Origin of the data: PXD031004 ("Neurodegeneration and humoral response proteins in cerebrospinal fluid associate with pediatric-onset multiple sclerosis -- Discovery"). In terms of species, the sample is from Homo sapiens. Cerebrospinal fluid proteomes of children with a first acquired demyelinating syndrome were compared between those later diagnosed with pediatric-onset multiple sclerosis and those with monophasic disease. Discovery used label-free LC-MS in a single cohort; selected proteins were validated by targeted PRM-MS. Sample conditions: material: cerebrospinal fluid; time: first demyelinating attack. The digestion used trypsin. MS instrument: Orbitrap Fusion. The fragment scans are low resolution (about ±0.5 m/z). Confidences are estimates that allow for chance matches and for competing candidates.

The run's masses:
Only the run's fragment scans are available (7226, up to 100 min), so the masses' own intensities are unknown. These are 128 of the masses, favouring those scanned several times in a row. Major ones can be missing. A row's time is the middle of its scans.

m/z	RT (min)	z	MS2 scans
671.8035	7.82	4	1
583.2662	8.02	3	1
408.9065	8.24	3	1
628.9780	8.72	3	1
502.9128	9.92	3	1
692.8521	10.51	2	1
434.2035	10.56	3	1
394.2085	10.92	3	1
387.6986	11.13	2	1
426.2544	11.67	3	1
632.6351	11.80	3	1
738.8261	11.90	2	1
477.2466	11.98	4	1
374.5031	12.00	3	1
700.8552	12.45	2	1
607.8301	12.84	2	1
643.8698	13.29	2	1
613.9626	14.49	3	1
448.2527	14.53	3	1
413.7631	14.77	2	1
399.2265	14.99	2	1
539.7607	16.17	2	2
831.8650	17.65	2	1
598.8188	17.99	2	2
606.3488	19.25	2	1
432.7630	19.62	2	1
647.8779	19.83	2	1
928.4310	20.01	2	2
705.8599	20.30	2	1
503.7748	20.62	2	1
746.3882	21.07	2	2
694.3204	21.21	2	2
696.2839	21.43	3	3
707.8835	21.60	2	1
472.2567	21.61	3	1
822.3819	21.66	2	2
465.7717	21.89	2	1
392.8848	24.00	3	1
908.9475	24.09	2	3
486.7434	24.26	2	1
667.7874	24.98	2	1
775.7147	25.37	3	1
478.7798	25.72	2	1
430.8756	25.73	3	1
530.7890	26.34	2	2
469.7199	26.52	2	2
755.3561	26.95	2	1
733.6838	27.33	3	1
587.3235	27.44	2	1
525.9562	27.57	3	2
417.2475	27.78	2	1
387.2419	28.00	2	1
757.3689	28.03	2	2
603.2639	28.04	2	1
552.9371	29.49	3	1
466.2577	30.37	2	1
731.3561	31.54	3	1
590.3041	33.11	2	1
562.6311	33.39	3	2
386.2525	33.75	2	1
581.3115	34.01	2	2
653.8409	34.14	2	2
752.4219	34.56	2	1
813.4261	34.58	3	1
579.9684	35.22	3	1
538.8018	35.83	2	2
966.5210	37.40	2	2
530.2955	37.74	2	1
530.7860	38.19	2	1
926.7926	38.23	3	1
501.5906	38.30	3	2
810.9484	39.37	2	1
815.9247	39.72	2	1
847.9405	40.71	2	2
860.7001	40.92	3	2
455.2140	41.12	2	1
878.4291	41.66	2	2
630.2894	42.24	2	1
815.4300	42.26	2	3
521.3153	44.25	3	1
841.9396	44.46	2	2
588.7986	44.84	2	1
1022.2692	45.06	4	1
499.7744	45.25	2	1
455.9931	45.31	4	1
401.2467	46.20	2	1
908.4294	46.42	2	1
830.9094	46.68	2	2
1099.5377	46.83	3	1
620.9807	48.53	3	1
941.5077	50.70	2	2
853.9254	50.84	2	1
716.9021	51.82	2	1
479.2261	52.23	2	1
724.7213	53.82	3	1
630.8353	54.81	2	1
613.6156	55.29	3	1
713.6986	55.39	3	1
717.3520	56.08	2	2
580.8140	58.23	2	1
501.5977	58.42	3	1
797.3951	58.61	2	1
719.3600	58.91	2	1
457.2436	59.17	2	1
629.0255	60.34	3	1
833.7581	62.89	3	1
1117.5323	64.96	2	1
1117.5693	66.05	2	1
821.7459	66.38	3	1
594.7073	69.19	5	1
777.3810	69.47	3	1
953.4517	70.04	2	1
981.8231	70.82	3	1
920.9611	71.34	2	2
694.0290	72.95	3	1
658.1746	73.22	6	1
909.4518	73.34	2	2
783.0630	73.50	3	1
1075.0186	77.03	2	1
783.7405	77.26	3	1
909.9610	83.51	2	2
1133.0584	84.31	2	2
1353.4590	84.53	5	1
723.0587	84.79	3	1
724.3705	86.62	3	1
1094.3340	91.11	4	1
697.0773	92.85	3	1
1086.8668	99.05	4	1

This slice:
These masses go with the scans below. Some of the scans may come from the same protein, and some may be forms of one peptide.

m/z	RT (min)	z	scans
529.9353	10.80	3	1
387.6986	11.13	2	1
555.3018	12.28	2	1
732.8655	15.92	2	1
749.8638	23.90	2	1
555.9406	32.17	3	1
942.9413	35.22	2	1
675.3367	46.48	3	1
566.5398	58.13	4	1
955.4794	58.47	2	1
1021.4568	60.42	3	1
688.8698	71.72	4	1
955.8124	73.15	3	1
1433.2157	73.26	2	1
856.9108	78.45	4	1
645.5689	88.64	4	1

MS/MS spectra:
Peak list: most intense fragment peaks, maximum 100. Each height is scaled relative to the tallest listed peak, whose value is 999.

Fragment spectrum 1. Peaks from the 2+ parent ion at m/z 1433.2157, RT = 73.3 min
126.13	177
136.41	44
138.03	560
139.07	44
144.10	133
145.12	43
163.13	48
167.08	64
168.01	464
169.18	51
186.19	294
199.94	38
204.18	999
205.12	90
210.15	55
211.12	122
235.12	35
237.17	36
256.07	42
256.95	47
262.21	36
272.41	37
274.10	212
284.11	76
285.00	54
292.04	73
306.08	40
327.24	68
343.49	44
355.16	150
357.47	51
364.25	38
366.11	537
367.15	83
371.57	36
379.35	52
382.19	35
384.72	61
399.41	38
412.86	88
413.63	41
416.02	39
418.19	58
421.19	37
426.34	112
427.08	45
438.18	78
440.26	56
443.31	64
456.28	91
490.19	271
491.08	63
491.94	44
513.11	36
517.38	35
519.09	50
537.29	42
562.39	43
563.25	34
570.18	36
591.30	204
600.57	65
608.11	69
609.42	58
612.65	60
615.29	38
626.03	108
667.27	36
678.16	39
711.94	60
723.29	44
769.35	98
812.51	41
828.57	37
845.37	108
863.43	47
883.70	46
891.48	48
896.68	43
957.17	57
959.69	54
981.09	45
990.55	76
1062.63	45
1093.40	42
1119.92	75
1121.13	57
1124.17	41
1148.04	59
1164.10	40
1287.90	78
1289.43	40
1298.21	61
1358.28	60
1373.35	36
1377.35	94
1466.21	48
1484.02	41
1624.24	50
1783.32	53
Putative IDs:
  EAAPSVAPSGLSGGGGAPGELIVNWTPMSR	high, 90%
Source protein: Contactin-2 (CNTN2, Q02246)
Assigned peaks: 262.21 [y2+] | 438.18 [b5-H2O+] | 456.28 [b5+] | 490.19 [y4+] | 491.08 [y4+ 13C] | 537.29 [b6-H2O+] | 591.30 [y5+] | 626.03 [b7+] | 723.29 [b8+] | 891.48 [y7+] | 990.55 [y8+]

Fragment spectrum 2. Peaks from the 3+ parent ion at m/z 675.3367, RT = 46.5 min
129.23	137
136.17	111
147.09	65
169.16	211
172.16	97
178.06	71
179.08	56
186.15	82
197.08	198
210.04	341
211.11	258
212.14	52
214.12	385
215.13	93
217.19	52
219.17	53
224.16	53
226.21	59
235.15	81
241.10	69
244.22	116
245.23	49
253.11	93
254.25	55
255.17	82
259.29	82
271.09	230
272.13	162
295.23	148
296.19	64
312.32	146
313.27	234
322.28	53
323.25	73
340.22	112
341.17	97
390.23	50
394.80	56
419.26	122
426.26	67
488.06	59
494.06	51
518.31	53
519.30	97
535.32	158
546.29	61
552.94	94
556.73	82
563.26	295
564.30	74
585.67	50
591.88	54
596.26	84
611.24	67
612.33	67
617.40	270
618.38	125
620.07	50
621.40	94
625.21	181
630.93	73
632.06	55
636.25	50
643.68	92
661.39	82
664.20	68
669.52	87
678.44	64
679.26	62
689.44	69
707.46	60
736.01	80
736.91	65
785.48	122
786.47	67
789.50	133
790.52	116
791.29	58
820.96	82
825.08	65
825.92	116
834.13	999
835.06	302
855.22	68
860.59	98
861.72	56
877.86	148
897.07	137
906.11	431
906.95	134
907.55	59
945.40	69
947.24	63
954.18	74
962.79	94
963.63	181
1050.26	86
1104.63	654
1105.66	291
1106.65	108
Putative IDs:
  VNGSPVDNHPFAGDVVFPR	very high, 99%
Source protein: Neural cell adhesion molecule L1-like protein (CHL1, O00533)
Assigned peaks: 186.15 [a2+] | 197.08 [b2-NH3+] | 210.04 [y3++] | 214.12 [b2+] | 253.11 [b3-H2O+] | 255.17 [y2-NH3+] | 271.09 [b3+] | 340.22 [b4-H2O+] | 419.26 [y3+] | 518.31 [y4+] | 552.94 [y10++] | 617.40 [y5+] | 621.40 [y11++] | 678.44 [y12++] | 736.01 [y13++] | 785.48 [y14++] | 789.50 [y7+] | 834.13 [y15++] | 860.59 [y8+] | 861.72 [y8+ 13C] | 897.07 [y17-H2O++] | 906.11 [y17++] | 1104.63 [y10+] | 1105.66 [y10+ 13C]

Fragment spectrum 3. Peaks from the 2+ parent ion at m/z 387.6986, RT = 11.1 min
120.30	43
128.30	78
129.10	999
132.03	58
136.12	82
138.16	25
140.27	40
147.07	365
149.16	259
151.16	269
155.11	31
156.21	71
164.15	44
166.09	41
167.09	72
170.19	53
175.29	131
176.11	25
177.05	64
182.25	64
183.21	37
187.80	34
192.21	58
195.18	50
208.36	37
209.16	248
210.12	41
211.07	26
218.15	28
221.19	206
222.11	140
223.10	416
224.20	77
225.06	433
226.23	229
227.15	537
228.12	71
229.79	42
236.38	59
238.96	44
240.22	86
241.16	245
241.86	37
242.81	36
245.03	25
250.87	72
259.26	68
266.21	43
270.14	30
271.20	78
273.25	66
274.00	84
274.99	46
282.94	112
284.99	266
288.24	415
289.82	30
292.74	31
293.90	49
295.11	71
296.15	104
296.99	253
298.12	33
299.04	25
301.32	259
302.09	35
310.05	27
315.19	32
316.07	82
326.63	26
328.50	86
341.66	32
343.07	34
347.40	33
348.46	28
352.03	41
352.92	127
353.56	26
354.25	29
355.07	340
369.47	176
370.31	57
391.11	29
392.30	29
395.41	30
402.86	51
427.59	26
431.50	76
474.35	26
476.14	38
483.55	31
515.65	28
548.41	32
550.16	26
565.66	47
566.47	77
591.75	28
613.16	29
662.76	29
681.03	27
Putative IDs:
  AGGDWLR	very high, 98%
Source protein: AP-4 complex accessory subunit RUSC2 (RUSC2, Q8N2Y8)
Assigned peaks: 129.10 [b2+] | 175.29 [y1+] | 288.24 [y2+] | 301.32 [b4+] | 474.35 [y3+]

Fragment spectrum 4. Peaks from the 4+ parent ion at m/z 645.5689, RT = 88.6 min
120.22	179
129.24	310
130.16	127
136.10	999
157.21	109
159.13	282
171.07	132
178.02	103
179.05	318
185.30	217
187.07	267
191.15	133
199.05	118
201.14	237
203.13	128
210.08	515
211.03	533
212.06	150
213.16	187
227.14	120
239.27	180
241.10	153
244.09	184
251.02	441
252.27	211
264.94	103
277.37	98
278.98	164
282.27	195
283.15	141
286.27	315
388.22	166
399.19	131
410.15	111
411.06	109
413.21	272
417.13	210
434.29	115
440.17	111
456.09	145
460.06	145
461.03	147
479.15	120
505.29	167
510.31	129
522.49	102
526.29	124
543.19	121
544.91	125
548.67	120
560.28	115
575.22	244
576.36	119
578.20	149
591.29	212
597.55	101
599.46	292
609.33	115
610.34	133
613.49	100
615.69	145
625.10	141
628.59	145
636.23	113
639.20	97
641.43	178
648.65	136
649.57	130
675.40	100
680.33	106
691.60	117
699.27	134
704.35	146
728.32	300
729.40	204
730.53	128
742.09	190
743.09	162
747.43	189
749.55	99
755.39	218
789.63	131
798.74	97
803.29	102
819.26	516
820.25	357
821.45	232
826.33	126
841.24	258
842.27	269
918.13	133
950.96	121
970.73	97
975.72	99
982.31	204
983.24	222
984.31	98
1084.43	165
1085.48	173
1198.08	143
Putative IDs:
  SLAGTYLNYLGPPFNEPDFNPPR	high, 90%
Source protein: Cardiotrophin-like cytokine factor 1 (CLCF1, Q9UBD9)
Assigned peaks: 136.10 [imm. Y] | 201.14 [b2+] | 244.09 [a3+] | 798.74 [y14++] | 803.29 [b8-NH3+] | 842.27 [y7+] | 918.13 [b17++] | 983.24 [b9+] | 984.31 [b9+ 13C] | 1085.48 [y9+]

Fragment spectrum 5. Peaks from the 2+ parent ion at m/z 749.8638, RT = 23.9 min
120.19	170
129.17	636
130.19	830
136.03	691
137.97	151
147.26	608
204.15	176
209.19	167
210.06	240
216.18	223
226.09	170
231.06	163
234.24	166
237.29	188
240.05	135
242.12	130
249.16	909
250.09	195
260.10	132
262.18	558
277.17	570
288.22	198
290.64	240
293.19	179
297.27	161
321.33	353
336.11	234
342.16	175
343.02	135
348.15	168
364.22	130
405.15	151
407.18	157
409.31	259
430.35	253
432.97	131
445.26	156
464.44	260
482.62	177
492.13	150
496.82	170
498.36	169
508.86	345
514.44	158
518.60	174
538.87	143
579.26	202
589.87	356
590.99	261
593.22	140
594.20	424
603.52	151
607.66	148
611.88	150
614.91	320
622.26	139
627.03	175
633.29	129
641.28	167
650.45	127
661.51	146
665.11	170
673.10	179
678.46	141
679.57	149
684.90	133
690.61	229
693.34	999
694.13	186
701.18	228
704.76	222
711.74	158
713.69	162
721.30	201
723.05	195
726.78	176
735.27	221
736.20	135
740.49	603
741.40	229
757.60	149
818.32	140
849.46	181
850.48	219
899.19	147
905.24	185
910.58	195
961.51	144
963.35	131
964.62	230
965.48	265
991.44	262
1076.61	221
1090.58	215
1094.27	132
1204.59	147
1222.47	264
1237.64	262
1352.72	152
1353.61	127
Putative IDs:
  IYEENDRAVFDK	very high, 99%
Source protein: Secretogranin-3 (SCG3, Q8WXD2)
Assigned peaks: 120.19 [imm. F] | 129.17 [y1-H2O+] | 136.03 [imm. Y] | 147.26 [y1+] | 249.16 [a2+] | 262.18 [y2+] | 277.17 [b2+] | 409.31 [y3+] | 579.26 [y5+] | 611.88 [y10++] | 693.34 [y11++] | 735.27 [y6+] | 736.20 [y6+ 13C] | 740.49 [precursor-H2O++] | 850.48 [y7+] | 964.62 [y8+] | 991.44 [b8+] | 1090.58 [b9+] | 1222.47 [y10+] | 1237.64 [b10+] | 1352.72 [b11+] | 1353.61 [b11+ 13C]

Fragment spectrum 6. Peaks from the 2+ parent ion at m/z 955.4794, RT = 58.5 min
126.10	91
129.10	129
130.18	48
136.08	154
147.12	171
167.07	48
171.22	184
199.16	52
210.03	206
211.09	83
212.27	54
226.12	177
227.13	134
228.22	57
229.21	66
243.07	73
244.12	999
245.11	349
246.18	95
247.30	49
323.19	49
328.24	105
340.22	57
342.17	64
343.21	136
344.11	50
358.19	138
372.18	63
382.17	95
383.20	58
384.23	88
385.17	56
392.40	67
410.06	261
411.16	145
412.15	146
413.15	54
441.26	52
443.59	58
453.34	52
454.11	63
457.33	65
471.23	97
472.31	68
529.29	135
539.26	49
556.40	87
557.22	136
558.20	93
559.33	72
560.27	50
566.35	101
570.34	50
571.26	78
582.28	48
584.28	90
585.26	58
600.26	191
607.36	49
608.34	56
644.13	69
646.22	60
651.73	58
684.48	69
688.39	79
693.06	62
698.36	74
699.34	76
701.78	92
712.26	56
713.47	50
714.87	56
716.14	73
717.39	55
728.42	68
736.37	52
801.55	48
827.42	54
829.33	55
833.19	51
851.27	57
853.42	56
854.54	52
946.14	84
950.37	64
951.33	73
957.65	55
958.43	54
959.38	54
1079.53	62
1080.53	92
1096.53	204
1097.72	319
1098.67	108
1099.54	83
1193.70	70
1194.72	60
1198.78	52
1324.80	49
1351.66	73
Putative IDs:
  AVGGDRQEAIQPGC(cam)IGGPK	very high, 99%
Source protein: Collagen alpha-2(IV) chain (COL4A2, P08572)
Assigned peaks: 129.10 [y1-H2O+] | 147.12 [y1+] | 171.22 [b2+] | 210.03 [b3-H2O+] | 226.12 [y2-H2O+] | 244.12 [y2+] | 340.22 [y4-H2O+] | 358.19 [y4+] | 372.18 [a5+] | 382.17 [b5-H2O+] | 453.34 [y5-H2O+] | 471.23 [y5+] | 539.26 [b6-NH3+] | 556.40 [b6+] | 684.48 [b7+] | 688.39 [y7+] | 1080.53 [y11-NH3+] | 1097.72 [y11+] | 1098.67 [y11+ 13C]

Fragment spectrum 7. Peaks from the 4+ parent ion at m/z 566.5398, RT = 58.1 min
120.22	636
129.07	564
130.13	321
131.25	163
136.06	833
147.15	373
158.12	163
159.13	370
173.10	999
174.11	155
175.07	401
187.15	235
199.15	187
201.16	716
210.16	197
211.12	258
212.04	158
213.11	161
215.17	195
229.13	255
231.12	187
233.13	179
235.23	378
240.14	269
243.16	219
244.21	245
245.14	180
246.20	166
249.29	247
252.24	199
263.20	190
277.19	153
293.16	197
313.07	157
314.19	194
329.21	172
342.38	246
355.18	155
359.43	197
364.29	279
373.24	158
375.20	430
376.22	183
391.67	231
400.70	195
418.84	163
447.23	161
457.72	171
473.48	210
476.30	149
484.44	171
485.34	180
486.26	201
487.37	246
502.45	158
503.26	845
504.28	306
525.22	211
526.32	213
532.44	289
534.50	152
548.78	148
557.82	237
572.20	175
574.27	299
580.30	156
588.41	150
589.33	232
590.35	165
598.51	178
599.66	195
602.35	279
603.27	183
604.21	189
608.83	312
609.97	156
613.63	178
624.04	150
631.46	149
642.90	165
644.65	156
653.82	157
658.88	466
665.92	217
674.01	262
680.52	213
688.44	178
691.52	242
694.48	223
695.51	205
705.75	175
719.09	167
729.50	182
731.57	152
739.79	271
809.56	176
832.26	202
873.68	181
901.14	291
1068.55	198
Putative IDs:
  SLYVSATVILHSGSDMVQAER	high, 90%
  SVMIKVDGSFPQDNNGSLNIK	very low, 5%
More than one sequence is compatible with the scan.
Source protein: Complement C3 (C3, P01024)
Assigned peaks for the first candidate: 136.06 [imm. Y] | 158.12 [y1-NH3+] | 173.10 [a2+] | 175.07 [y1+] | 201.16 [b2+] | 364.29 [b3+] | 375.20 [y3+] | 486.26 [y4-NH3+] | 503.26 [y4+] | 504.28 [y4+ 13C] | 602.35 [y5+] | 608.83 [y11++] | 901.14 [y17++]

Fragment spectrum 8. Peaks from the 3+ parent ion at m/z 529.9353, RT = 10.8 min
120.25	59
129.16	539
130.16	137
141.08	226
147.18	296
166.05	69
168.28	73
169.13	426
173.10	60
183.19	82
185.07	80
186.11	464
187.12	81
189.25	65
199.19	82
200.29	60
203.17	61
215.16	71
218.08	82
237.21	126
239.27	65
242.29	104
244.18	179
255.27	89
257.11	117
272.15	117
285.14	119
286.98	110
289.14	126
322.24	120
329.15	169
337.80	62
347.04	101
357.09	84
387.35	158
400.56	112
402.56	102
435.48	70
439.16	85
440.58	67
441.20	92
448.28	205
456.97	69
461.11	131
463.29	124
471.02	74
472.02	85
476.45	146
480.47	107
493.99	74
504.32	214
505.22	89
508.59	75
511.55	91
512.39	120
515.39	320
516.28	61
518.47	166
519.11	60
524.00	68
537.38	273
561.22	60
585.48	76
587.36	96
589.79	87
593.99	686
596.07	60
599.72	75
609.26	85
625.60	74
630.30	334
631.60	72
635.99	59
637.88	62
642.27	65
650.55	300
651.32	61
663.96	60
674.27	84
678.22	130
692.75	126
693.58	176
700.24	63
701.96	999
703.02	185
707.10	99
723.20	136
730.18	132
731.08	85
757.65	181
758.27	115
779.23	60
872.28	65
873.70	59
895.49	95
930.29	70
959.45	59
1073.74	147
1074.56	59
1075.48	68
Putative IDs:
  GQCIINSNKDDRPK	very high, 99%
Source protein: Afamin (AFM, P43652)
Assigned peaks: 129.16 [y1-H2O+] | 147.18 [y1+] | 169.13 [b2-NH3+] | 186.11 [b2+] | 244.18 [y2+] | 272.15 [b3-NH3+] | 289.14 [b3+] | 480.47 [y8++] | 515.39 [y4+] | 516.28 [y4+ 13C] | 537.38 [y9++ or b10++] | 593.99 [y10++] | 630.30 [y5+] | 650.55 [y11++] | 701.96 [y12++] | 959.45 [y8+] | 1073.74 [y9+ or b10+]

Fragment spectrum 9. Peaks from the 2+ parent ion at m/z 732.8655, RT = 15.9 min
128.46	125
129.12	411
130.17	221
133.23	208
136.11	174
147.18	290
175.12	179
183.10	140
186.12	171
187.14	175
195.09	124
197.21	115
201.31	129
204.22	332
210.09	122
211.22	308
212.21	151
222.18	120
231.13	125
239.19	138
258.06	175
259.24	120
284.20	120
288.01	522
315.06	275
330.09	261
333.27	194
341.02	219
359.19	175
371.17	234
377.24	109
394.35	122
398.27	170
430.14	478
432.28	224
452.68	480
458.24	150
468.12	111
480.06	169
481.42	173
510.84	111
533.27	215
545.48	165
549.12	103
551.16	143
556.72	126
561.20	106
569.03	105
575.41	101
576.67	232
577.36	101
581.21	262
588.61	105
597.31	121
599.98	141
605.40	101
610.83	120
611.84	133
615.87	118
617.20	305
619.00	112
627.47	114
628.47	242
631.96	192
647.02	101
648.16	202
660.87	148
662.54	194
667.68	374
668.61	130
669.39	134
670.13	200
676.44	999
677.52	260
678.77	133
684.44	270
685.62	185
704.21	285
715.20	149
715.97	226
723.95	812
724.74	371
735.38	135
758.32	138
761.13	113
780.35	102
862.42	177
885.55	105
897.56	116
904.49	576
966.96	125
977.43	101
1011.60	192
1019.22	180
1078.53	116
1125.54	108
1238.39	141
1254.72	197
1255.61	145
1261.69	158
Putative IDs:
  IPNEGHISHFQ(deam)GK	very high, 99%
Source protein: Neural cell adhesion molecule L1-like protein (CHL1, O00533)
Assigned peaks: 129.12 [y1-H2O+] | 147.18 [y1+] | 187.14 [y2-NH3+] | 204.22 [y2+] | 211.22 [b2+] | 333.27 [y3+] | 617.20 [y5+] | 676.44 [y12++] | 723.95 [precursor-H2O++] | 1011.60 [y9+] | 1254.72 [y11+] | 1255.61 [y11+ 13C] | 1261.69 [b11+]

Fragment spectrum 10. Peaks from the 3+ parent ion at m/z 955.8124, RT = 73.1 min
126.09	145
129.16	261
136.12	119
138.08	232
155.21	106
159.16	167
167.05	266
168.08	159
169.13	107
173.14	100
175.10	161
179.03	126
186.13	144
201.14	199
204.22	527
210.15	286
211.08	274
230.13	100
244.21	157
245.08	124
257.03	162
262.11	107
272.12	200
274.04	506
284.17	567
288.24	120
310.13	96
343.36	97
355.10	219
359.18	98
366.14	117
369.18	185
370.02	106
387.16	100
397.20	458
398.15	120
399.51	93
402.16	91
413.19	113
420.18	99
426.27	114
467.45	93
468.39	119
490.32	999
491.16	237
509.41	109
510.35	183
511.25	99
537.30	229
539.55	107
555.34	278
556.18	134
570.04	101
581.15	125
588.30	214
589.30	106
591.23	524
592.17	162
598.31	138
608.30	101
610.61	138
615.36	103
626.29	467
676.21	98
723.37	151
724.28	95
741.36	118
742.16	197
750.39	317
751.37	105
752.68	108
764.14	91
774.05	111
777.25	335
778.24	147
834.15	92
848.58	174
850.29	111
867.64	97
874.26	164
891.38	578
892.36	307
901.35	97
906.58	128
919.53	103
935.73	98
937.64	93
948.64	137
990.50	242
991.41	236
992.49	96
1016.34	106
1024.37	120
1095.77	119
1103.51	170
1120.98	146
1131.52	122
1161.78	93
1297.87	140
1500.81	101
Same neutral mass as scan 1, in a different charge state and at about the same time. The peaks in common include that scan's b7+, b8+, y2+, y4+, y5+, y7+ and y8+.
Putative IDs:
  EAAPSVAPSGLSGGGGAPGELIVNWTPMSR	very high, 99%
Source protein: Contactin-2 (CNTN2, Q02246)
Assigned peaks: 159.16 [imm. W] | 173.14 [a2+] | 175.10 [y1+] | 201.14 [b2+] | 244.21 [a3+ or y2-H2O+] | 262.11 [y2+] | 272.12 [b3+] | 369.18 [b4+] | 490.32 [y4+] | 491.16 [y4+ 13C] | 537.30 [b6-H2O+] | 555.34 [b6+] | 556.18 [b6+ 13C] | 591.23 [y5+] | 592.17 [y5+ 13C] | 608.30 [b7-H2O+] | 626.29 [b7+] | 723.37 [b8+] | 750.39 [y13++] | 777.25 [y6+] | 778.24 [y6+ 13C] | 891.38 [y7+] | 892.36 [y7+ 13C] | 990.50 [y8+] | 1103.51 [y9+] | 1297.87 [y27++]

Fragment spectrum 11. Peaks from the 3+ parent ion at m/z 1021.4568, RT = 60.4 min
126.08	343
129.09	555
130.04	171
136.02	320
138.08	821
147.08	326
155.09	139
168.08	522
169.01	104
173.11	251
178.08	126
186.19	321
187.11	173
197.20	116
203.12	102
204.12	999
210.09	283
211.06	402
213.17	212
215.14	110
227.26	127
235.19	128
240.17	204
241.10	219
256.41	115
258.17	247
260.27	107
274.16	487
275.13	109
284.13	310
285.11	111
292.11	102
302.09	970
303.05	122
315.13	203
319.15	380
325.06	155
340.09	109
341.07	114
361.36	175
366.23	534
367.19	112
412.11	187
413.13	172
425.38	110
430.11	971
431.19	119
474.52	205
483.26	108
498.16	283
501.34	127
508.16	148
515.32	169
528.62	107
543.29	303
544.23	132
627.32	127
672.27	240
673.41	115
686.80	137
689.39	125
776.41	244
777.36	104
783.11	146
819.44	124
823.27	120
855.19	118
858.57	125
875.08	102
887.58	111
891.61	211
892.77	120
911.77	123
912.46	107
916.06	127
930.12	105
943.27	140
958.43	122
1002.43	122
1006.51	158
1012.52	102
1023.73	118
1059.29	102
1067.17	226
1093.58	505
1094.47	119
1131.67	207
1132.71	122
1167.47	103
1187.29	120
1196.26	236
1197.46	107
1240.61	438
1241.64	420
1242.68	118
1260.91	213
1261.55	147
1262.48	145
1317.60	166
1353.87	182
Putative IDs:
  DGEQIEQ(deam)EEDDEKYIFSDDSSQLTIK	high, 95%
Source protein: Neural cell adhesion molecule 1 (NCAM1, P13591)
Assigned peaks: 129.09 [y1-H2O+] | 136.02 [imm. Y] | 147.08 [y1+] | 155.09 [b2-H2O+] | 173.11 [b2+] | 260.27 [y2+] | 274.16 [a3+] | 284.13 [b3-H2O+] | 302.09 [b3+] | 361.36 [y3+] | 412.11 [b4-H2O+] | 430.11 [b4+] | 431.19 [b4+ 13C] | 543.29 [b5+] | 544.23 [b5+ 13C] | 672.27 [b6+] | 673.41 [b6+ 13C] | 689.39 [y6+] | 776.41 [y7+] | 777.36 [y7+ 13C] | 823.27 [y14++] | 887.58 [y15++] | 891.61 [y8+] | 892.77 [y8+ 13C] | 1002.43 [y17++] | 1006.51 [y9+] | 1067.17 [y18++] | 1093.58 [y10+] | 1094.47 [y10+ 13C] | 1131.67 [y19++] | 1196.26 [y20++] | 1240.61 [y11+] | 1241.64 [y11+ 13C] | 1317.60 [y22++]

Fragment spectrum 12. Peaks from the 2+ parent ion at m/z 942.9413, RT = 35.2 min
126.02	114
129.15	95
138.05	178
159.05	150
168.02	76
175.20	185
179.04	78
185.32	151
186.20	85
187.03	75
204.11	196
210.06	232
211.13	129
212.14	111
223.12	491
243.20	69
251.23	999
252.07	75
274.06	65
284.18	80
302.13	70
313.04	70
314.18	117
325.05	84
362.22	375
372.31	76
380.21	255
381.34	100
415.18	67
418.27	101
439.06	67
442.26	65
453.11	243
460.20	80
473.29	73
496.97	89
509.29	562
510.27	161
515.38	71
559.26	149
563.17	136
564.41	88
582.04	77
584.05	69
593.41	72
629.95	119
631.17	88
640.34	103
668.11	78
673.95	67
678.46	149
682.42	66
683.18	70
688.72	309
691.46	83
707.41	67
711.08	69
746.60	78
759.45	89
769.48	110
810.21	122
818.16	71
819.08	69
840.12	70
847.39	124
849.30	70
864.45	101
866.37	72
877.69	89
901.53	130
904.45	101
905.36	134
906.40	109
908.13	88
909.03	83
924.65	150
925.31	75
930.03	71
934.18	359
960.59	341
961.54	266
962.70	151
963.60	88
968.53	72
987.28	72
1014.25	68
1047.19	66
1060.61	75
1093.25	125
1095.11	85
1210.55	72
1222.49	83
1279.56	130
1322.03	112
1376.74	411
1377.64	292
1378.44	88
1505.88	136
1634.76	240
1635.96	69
Putative IDs:
  HLELAGENPSSDINC(cam)TK	high, 90%
Source protein: Beta-1,3-galactosyl-O-glycosyl-glycoprotein beta-1,6-N-acetylglucosaminyltransferase (GCNT1, Q02742)
Assigned peaks: 129.15 [y1-H2O+] | 223.12 [a2+] | 251.23 [b2+] | 362.22 [b3-H2O+] | 380.21 [b3+] | 564.41 [b5+] | 593.41 [a6+] | 682.42 [b13++] | 818.16 [y15++] | 847.39 [b8-NH3+] | 864.45 [b8+] | 934.18 [precursor-H2O++] | 961.54 [b9+] | 962.70 [b9+ 13C] | 1505.88 [y14+] | 1634.76 [y15+] | 1635.96 [y15+ 13C]

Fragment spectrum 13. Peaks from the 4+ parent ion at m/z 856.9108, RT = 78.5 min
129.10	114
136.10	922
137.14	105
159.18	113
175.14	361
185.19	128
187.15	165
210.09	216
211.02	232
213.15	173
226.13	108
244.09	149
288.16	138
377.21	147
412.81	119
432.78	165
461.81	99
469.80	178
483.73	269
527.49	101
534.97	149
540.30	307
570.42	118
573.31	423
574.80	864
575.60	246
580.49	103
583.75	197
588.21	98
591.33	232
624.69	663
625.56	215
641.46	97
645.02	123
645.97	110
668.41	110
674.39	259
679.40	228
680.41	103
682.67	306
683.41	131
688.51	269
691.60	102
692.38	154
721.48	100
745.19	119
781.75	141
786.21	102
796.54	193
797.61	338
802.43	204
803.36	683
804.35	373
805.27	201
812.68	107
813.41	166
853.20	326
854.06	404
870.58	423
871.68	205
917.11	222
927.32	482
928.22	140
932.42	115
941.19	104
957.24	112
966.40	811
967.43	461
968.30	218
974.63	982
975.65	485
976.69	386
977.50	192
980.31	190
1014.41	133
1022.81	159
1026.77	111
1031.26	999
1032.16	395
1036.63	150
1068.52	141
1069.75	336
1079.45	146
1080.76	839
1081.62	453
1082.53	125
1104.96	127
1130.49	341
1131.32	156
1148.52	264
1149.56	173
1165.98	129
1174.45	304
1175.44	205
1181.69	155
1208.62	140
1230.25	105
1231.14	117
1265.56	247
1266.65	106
Putative IDs:
  GTVDPPSSAGPLETSSGPPVLGGNSNSNSSGGAGTVGR	high, 90%
Source protein: SH2B adapter protein 1 (SH2B1, Q9NRF2)
Assigned peaks: 159.18 [b2+] | 175.14 [y1+] | 674.39 [y8+] | 796.54 [y18++] | 966.40 [b11+] | 967.43 [b11+ 13C] | 1031.26 [b23++] | 1079.45 [b12+] | 1208.62 [b13+] | 1230.25 [y27++]

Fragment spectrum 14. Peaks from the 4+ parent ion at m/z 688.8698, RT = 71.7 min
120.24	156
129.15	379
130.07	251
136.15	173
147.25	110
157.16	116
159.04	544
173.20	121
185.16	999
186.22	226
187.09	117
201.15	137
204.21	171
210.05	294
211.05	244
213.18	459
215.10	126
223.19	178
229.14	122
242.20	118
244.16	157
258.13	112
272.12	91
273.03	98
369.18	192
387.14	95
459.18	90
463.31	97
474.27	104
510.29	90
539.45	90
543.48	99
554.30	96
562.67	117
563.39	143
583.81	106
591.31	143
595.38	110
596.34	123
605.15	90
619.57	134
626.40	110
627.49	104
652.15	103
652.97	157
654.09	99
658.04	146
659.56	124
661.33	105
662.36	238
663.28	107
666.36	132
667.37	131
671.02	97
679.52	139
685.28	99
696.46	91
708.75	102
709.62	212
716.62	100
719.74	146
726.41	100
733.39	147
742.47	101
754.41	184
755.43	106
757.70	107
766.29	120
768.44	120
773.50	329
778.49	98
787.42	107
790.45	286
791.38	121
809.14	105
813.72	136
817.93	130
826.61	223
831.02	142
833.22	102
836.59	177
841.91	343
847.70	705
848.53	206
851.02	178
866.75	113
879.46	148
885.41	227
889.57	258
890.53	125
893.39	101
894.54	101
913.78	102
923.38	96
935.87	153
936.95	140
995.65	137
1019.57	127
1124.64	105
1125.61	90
Putative IDs:
  VLTGNPRLDLQEINNWVQAQMKGK	very high, 99%
Source protein: Pigment epithelium-derived factor (SERPINF1, P36955)
Assigned peaks: 129.15 [y1-H2O+] | 147.25 [y1+] | 159.04 [imm. W] | 185.16 [a2+] | 204.21 [y2+] | 213.18 [b2+] | 463.31 [y4+] | 591.31 [y5+] | 662.36 [y6+] | 663.28 [y6+ 13C] | 773.50 [y13++] | 790.45 [y7+] | 791.38 [y7+ 13C] | 847.70 [y22+++] | 889.57 [y8+] | 890.53 [y8+ 13C]

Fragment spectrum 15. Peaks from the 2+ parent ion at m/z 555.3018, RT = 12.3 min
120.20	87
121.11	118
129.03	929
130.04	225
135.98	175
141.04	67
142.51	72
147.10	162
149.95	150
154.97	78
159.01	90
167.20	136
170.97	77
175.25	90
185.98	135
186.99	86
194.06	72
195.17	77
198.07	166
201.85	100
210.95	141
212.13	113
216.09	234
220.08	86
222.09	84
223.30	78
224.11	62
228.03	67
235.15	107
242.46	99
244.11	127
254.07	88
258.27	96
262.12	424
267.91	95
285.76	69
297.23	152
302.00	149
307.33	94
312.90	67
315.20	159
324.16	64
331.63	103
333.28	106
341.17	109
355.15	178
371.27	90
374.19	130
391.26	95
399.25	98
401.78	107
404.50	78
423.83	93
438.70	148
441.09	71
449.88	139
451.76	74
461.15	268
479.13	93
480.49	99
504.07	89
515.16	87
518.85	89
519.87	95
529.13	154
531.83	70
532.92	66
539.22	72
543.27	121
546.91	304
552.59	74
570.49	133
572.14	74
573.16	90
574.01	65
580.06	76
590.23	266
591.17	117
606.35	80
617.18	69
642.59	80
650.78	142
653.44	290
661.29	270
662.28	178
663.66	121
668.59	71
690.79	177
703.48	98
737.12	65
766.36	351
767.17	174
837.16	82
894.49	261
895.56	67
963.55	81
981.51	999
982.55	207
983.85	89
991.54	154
Putative IDs:
  KSQLVYQ(deam)SR	very high, 99%
Source protein: Galectin-3-binding protein (LGALS3BP, Q08380)
Assigned peaks: 135.98 [imm. Y] | 175.25 [y1+] | 198.07 [b2-H2O+] | 216.09 [b2+] | 244.11 [y2-H2O+] | 262.12 [y2+] | 374.19 [y3-NH3+] | 391.26 [y3+] | 539.22 [b5-NH3+] | 653.44 [y5+] | 766.36 [y6+] | 767.17 [y6+ 13C] | 894.49 [y7+] | 895.56 [y7+ 13C] | 981.51 [y8+] | 982.55 [y8+ 13C]

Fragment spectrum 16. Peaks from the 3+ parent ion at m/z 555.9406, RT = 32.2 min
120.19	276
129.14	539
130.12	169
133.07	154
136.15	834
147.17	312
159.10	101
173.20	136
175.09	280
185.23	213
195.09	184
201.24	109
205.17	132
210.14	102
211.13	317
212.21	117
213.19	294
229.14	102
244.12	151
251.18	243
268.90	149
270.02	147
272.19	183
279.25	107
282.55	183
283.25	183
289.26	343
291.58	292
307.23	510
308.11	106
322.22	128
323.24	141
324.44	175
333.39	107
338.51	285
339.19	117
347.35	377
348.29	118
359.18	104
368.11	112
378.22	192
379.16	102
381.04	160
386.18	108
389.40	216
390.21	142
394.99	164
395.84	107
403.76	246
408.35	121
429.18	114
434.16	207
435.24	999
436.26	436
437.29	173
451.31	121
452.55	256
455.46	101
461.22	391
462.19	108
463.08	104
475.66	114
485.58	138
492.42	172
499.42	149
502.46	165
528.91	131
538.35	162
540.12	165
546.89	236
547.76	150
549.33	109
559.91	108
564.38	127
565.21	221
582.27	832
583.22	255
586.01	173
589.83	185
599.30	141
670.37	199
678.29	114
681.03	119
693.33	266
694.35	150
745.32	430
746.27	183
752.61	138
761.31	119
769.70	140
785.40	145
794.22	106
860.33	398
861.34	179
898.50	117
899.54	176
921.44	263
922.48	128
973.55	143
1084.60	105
Putative IDs:
  KGHQLQ(deam)LDYFGAC(cam)K	moderate, 75%
  KGHQ(deam)LQLDYFGAC(cam)K	very low, 20%
The site of the modification is ambiguous.
Source protein: SPARC-like protein 1 (SPARCL1, Q14515)
Assigned peaks for the first candidate: 120.19 [imm. F] | 129.14 [y1-H2O+] | 136.15 [imm. Y] | 147.17 [y1+] | 307.23 [y2+] | 323.24 [b3+] | 347.35 [b6++] | 378.22 [y3+] | 403.76 [b7++] | 434.16 [b4-NH3+] | 435.24 [y4+] | 451.31 [b4+] | 461.22 [b8++] | 564.38 [b5+] | 565.21 [y5-NH3+] | 582.27 [y5+] | 583.22 [y5+ 13C] | 693.33 [b6+] | 694.35 [b6+ 13C] | 745.32 [y6+] | 746.27 [y6+ 13C] | 860.33 [y7+] | 861.34 [y7+ 13C] | 921.44 [b8+] | 922.48 [b8+ 13C] | 1084.60 [b9+]

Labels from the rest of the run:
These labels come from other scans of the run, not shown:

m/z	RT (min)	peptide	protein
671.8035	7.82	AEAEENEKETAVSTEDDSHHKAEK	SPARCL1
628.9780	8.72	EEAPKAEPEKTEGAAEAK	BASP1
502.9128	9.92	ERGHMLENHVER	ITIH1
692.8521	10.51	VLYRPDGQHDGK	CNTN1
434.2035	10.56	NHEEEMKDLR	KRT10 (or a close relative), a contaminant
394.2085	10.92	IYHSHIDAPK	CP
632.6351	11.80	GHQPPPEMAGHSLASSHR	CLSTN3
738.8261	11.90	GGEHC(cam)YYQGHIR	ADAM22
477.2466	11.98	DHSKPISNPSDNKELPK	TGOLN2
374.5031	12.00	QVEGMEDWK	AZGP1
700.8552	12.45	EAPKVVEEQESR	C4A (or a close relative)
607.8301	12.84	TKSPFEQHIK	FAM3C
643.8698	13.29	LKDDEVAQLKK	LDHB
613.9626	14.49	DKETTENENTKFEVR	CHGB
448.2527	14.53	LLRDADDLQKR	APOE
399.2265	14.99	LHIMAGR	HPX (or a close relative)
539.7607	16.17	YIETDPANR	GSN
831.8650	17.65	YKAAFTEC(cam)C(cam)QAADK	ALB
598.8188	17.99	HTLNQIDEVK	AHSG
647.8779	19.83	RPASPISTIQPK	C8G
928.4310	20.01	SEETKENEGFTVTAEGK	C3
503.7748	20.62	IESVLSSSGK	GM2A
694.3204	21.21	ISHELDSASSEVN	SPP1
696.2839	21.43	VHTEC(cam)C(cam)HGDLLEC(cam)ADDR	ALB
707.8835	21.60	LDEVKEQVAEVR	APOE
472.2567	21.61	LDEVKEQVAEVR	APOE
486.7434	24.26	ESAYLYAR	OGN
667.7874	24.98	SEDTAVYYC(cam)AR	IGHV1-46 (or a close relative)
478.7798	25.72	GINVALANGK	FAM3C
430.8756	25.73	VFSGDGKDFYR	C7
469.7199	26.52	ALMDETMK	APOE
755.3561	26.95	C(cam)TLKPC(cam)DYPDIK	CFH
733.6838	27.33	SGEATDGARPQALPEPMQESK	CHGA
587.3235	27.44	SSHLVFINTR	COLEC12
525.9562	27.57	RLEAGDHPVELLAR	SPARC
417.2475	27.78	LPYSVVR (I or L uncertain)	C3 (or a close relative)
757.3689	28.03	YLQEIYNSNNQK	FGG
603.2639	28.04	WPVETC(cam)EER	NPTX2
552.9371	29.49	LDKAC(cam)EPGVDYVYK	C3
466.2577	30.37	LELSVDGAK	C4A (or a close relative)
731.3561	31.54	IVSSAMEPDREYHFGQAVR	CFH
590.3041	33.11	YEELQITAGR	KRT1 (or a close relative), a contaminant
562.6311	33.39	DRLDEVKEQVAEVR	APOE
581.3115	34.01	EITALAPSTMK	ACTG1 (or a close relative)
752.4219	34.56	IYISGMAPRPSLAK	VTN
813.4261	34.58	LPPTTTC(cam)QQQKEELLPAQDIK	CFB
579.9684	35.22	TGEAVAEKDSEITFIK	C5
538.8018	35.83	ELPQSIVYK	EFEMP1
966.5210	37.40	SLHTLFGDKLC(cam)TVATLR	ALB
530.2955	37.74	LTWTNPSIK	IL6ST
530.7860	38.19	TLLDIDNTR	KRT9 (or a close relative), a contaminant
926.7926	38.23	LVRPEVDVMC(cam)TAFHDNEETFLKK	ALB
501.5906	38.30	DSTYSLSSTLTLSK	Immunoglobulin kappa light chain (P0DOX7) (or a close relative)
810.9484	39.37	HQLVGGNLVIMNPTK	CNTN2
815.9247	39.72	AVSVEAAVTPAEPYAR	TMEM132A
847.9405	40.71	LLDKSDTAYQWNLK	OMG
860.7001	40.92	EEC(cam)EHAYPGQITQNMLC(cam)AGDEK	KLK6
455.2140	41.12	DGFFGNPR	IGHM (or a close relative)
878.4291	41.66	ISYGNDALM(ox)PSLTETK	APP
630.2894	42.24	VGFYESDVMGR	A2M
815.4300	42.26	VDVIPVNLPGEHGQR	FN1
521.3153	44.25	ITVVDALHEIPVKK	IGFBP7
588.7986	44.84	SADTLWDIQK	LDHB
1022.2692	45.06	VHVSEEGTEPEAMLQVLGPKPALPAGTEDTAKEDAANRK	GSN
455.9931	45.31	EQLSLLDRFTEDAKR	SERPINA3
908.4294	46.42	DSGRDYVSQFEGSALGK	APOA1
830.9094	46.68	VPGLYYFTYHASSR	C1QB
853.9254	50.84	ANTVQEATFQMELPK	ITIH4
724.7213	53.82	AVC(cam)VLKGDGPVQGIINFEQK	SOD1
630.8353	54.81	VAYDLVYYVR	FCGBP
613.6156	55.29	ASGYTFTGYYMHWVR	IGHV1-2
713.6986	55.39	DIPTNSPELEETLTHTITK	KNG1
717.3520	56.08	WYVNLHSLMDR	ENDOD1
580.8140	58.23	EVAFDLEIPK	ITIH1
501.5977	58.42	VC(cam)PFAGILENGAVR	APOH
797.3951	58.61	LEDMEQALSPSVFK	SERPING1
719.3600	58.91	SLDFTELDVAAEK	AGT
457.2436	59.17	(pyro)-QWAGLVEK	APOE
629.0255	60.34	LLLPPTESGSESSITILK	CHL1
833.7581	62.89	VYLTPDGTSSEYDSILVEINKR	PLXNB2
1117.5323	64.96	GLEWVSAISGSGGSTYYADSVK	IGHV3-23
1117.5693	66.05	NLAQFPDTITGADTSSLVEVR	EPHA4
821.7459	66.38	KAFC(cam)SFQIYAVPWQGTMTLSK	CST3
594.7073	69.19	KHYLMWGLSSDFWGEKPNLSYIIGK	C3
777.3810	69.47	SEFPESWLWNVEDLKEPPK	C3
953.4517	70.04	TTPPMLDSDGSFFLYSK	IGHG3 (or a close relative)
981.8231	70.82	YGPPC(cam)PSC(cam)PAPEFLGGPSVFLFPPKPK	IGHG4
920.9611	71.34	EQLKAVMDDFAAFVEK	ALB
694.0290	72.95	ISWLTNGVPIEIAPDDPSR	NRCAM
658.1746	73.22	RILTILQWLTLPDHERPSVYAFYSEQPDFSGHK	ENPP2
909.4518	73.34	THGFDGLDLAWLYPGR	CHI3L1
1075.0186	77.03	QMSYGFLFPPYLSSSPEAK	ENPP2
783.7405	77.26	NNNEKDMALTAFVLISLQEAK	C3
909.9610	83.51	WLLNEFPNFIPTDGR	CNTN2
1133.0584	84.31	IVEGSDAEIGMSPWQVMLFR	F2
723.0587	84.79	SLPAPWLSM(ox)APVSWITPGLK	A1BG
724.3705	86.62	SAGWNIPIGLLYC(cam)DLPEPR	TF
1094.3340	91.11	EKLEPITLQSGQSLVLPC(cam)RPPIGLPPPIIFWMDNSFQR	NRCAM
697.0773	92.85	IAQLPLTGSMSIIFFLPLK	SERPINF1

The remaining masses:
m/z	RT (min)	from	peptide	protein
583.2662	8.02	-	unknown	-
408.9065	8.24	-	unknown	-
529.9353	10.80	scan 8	GQCIINSNKDDRPK	AFM
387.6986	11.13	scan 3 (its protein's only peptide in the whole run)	AGGDWLR	RUSC2 (rests on one peptide)
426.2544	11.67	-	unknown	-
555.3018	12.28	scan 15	KSQLVYQ(deam)SR	LGALS3BP
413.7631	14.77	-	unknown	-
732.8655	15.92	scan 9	IPNEGHISHFQ(deam)GK	CHL1
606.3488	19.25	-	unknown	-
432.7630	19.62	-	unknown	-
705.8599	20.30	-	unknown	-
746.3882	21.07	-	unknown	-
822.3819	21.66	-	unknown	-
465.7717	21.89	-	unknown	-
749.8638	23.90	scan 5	IYEENDRAVFDK	SCG3
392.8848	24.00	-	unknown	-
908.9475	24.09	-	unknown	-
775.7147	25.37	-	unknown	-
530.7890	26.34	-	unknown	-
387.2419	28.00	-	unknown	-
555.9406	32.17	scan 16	KGHQLQ(deam)LDYFGAC(cam)K (site uncertain)	SPARCL1
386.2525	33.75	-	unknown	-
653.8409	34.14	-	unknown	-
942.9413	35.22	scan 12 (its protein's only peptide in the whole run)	HLELAGENPSSDINC(cam)TK	GCNT1 (rests on one peptide)
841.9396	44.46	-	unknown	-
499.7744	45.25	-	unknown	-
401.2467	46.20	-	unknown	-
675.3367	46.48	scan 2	VNGSPVDNHPFAGDVVFPR	CHL1
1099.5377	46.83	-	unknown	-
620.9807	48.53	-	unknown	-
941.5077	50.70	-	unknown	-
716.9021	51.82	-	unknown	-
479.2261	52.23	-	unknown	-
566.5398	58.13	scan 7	SLYVSATVILHSGSDMVQAER	C3
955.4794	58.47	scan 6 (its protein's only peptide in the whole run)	AVGGDRQEAIQPGC(cam)IGGPK	COL4A2 (rests on one peptide)
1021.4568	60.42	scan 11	DGEQIEQ(deam)EEDDEKYIFSDDSSQLTIK	NCAM1
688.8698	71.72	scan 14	VLTGNPRLDLQEINNWVQAQMKGK	SERPINF1
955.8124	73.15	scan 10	EAAPSVAPSGLSGGGGAPGELIVNWTPMSR	CNTN2
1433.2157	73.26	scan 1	EAAPSVAPSGLSGGGGAPGELIVNWTPMSR	CNTN2
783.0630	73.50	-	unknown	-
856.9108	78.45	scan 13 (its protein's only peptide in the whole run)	GTVDPPSSAGPLETSSGPPVLGGNSNSNSSGGAGTVGR	SH2B1 (rests on one peptide)
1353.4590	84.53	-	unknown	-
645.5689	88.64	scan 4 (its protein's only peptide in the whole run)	SLAGTYLNYLGPPFNEPDFNPPR	CLCF1 (rests on one peptide)
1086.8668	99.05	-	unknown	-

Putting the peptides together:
- Scans 2 and 9: 2 peptides of Neural cell adhesion molecule L1-like protein (CHL1, O00533). These scans cover residues 94-106 and 366-384 of its 1208 residues.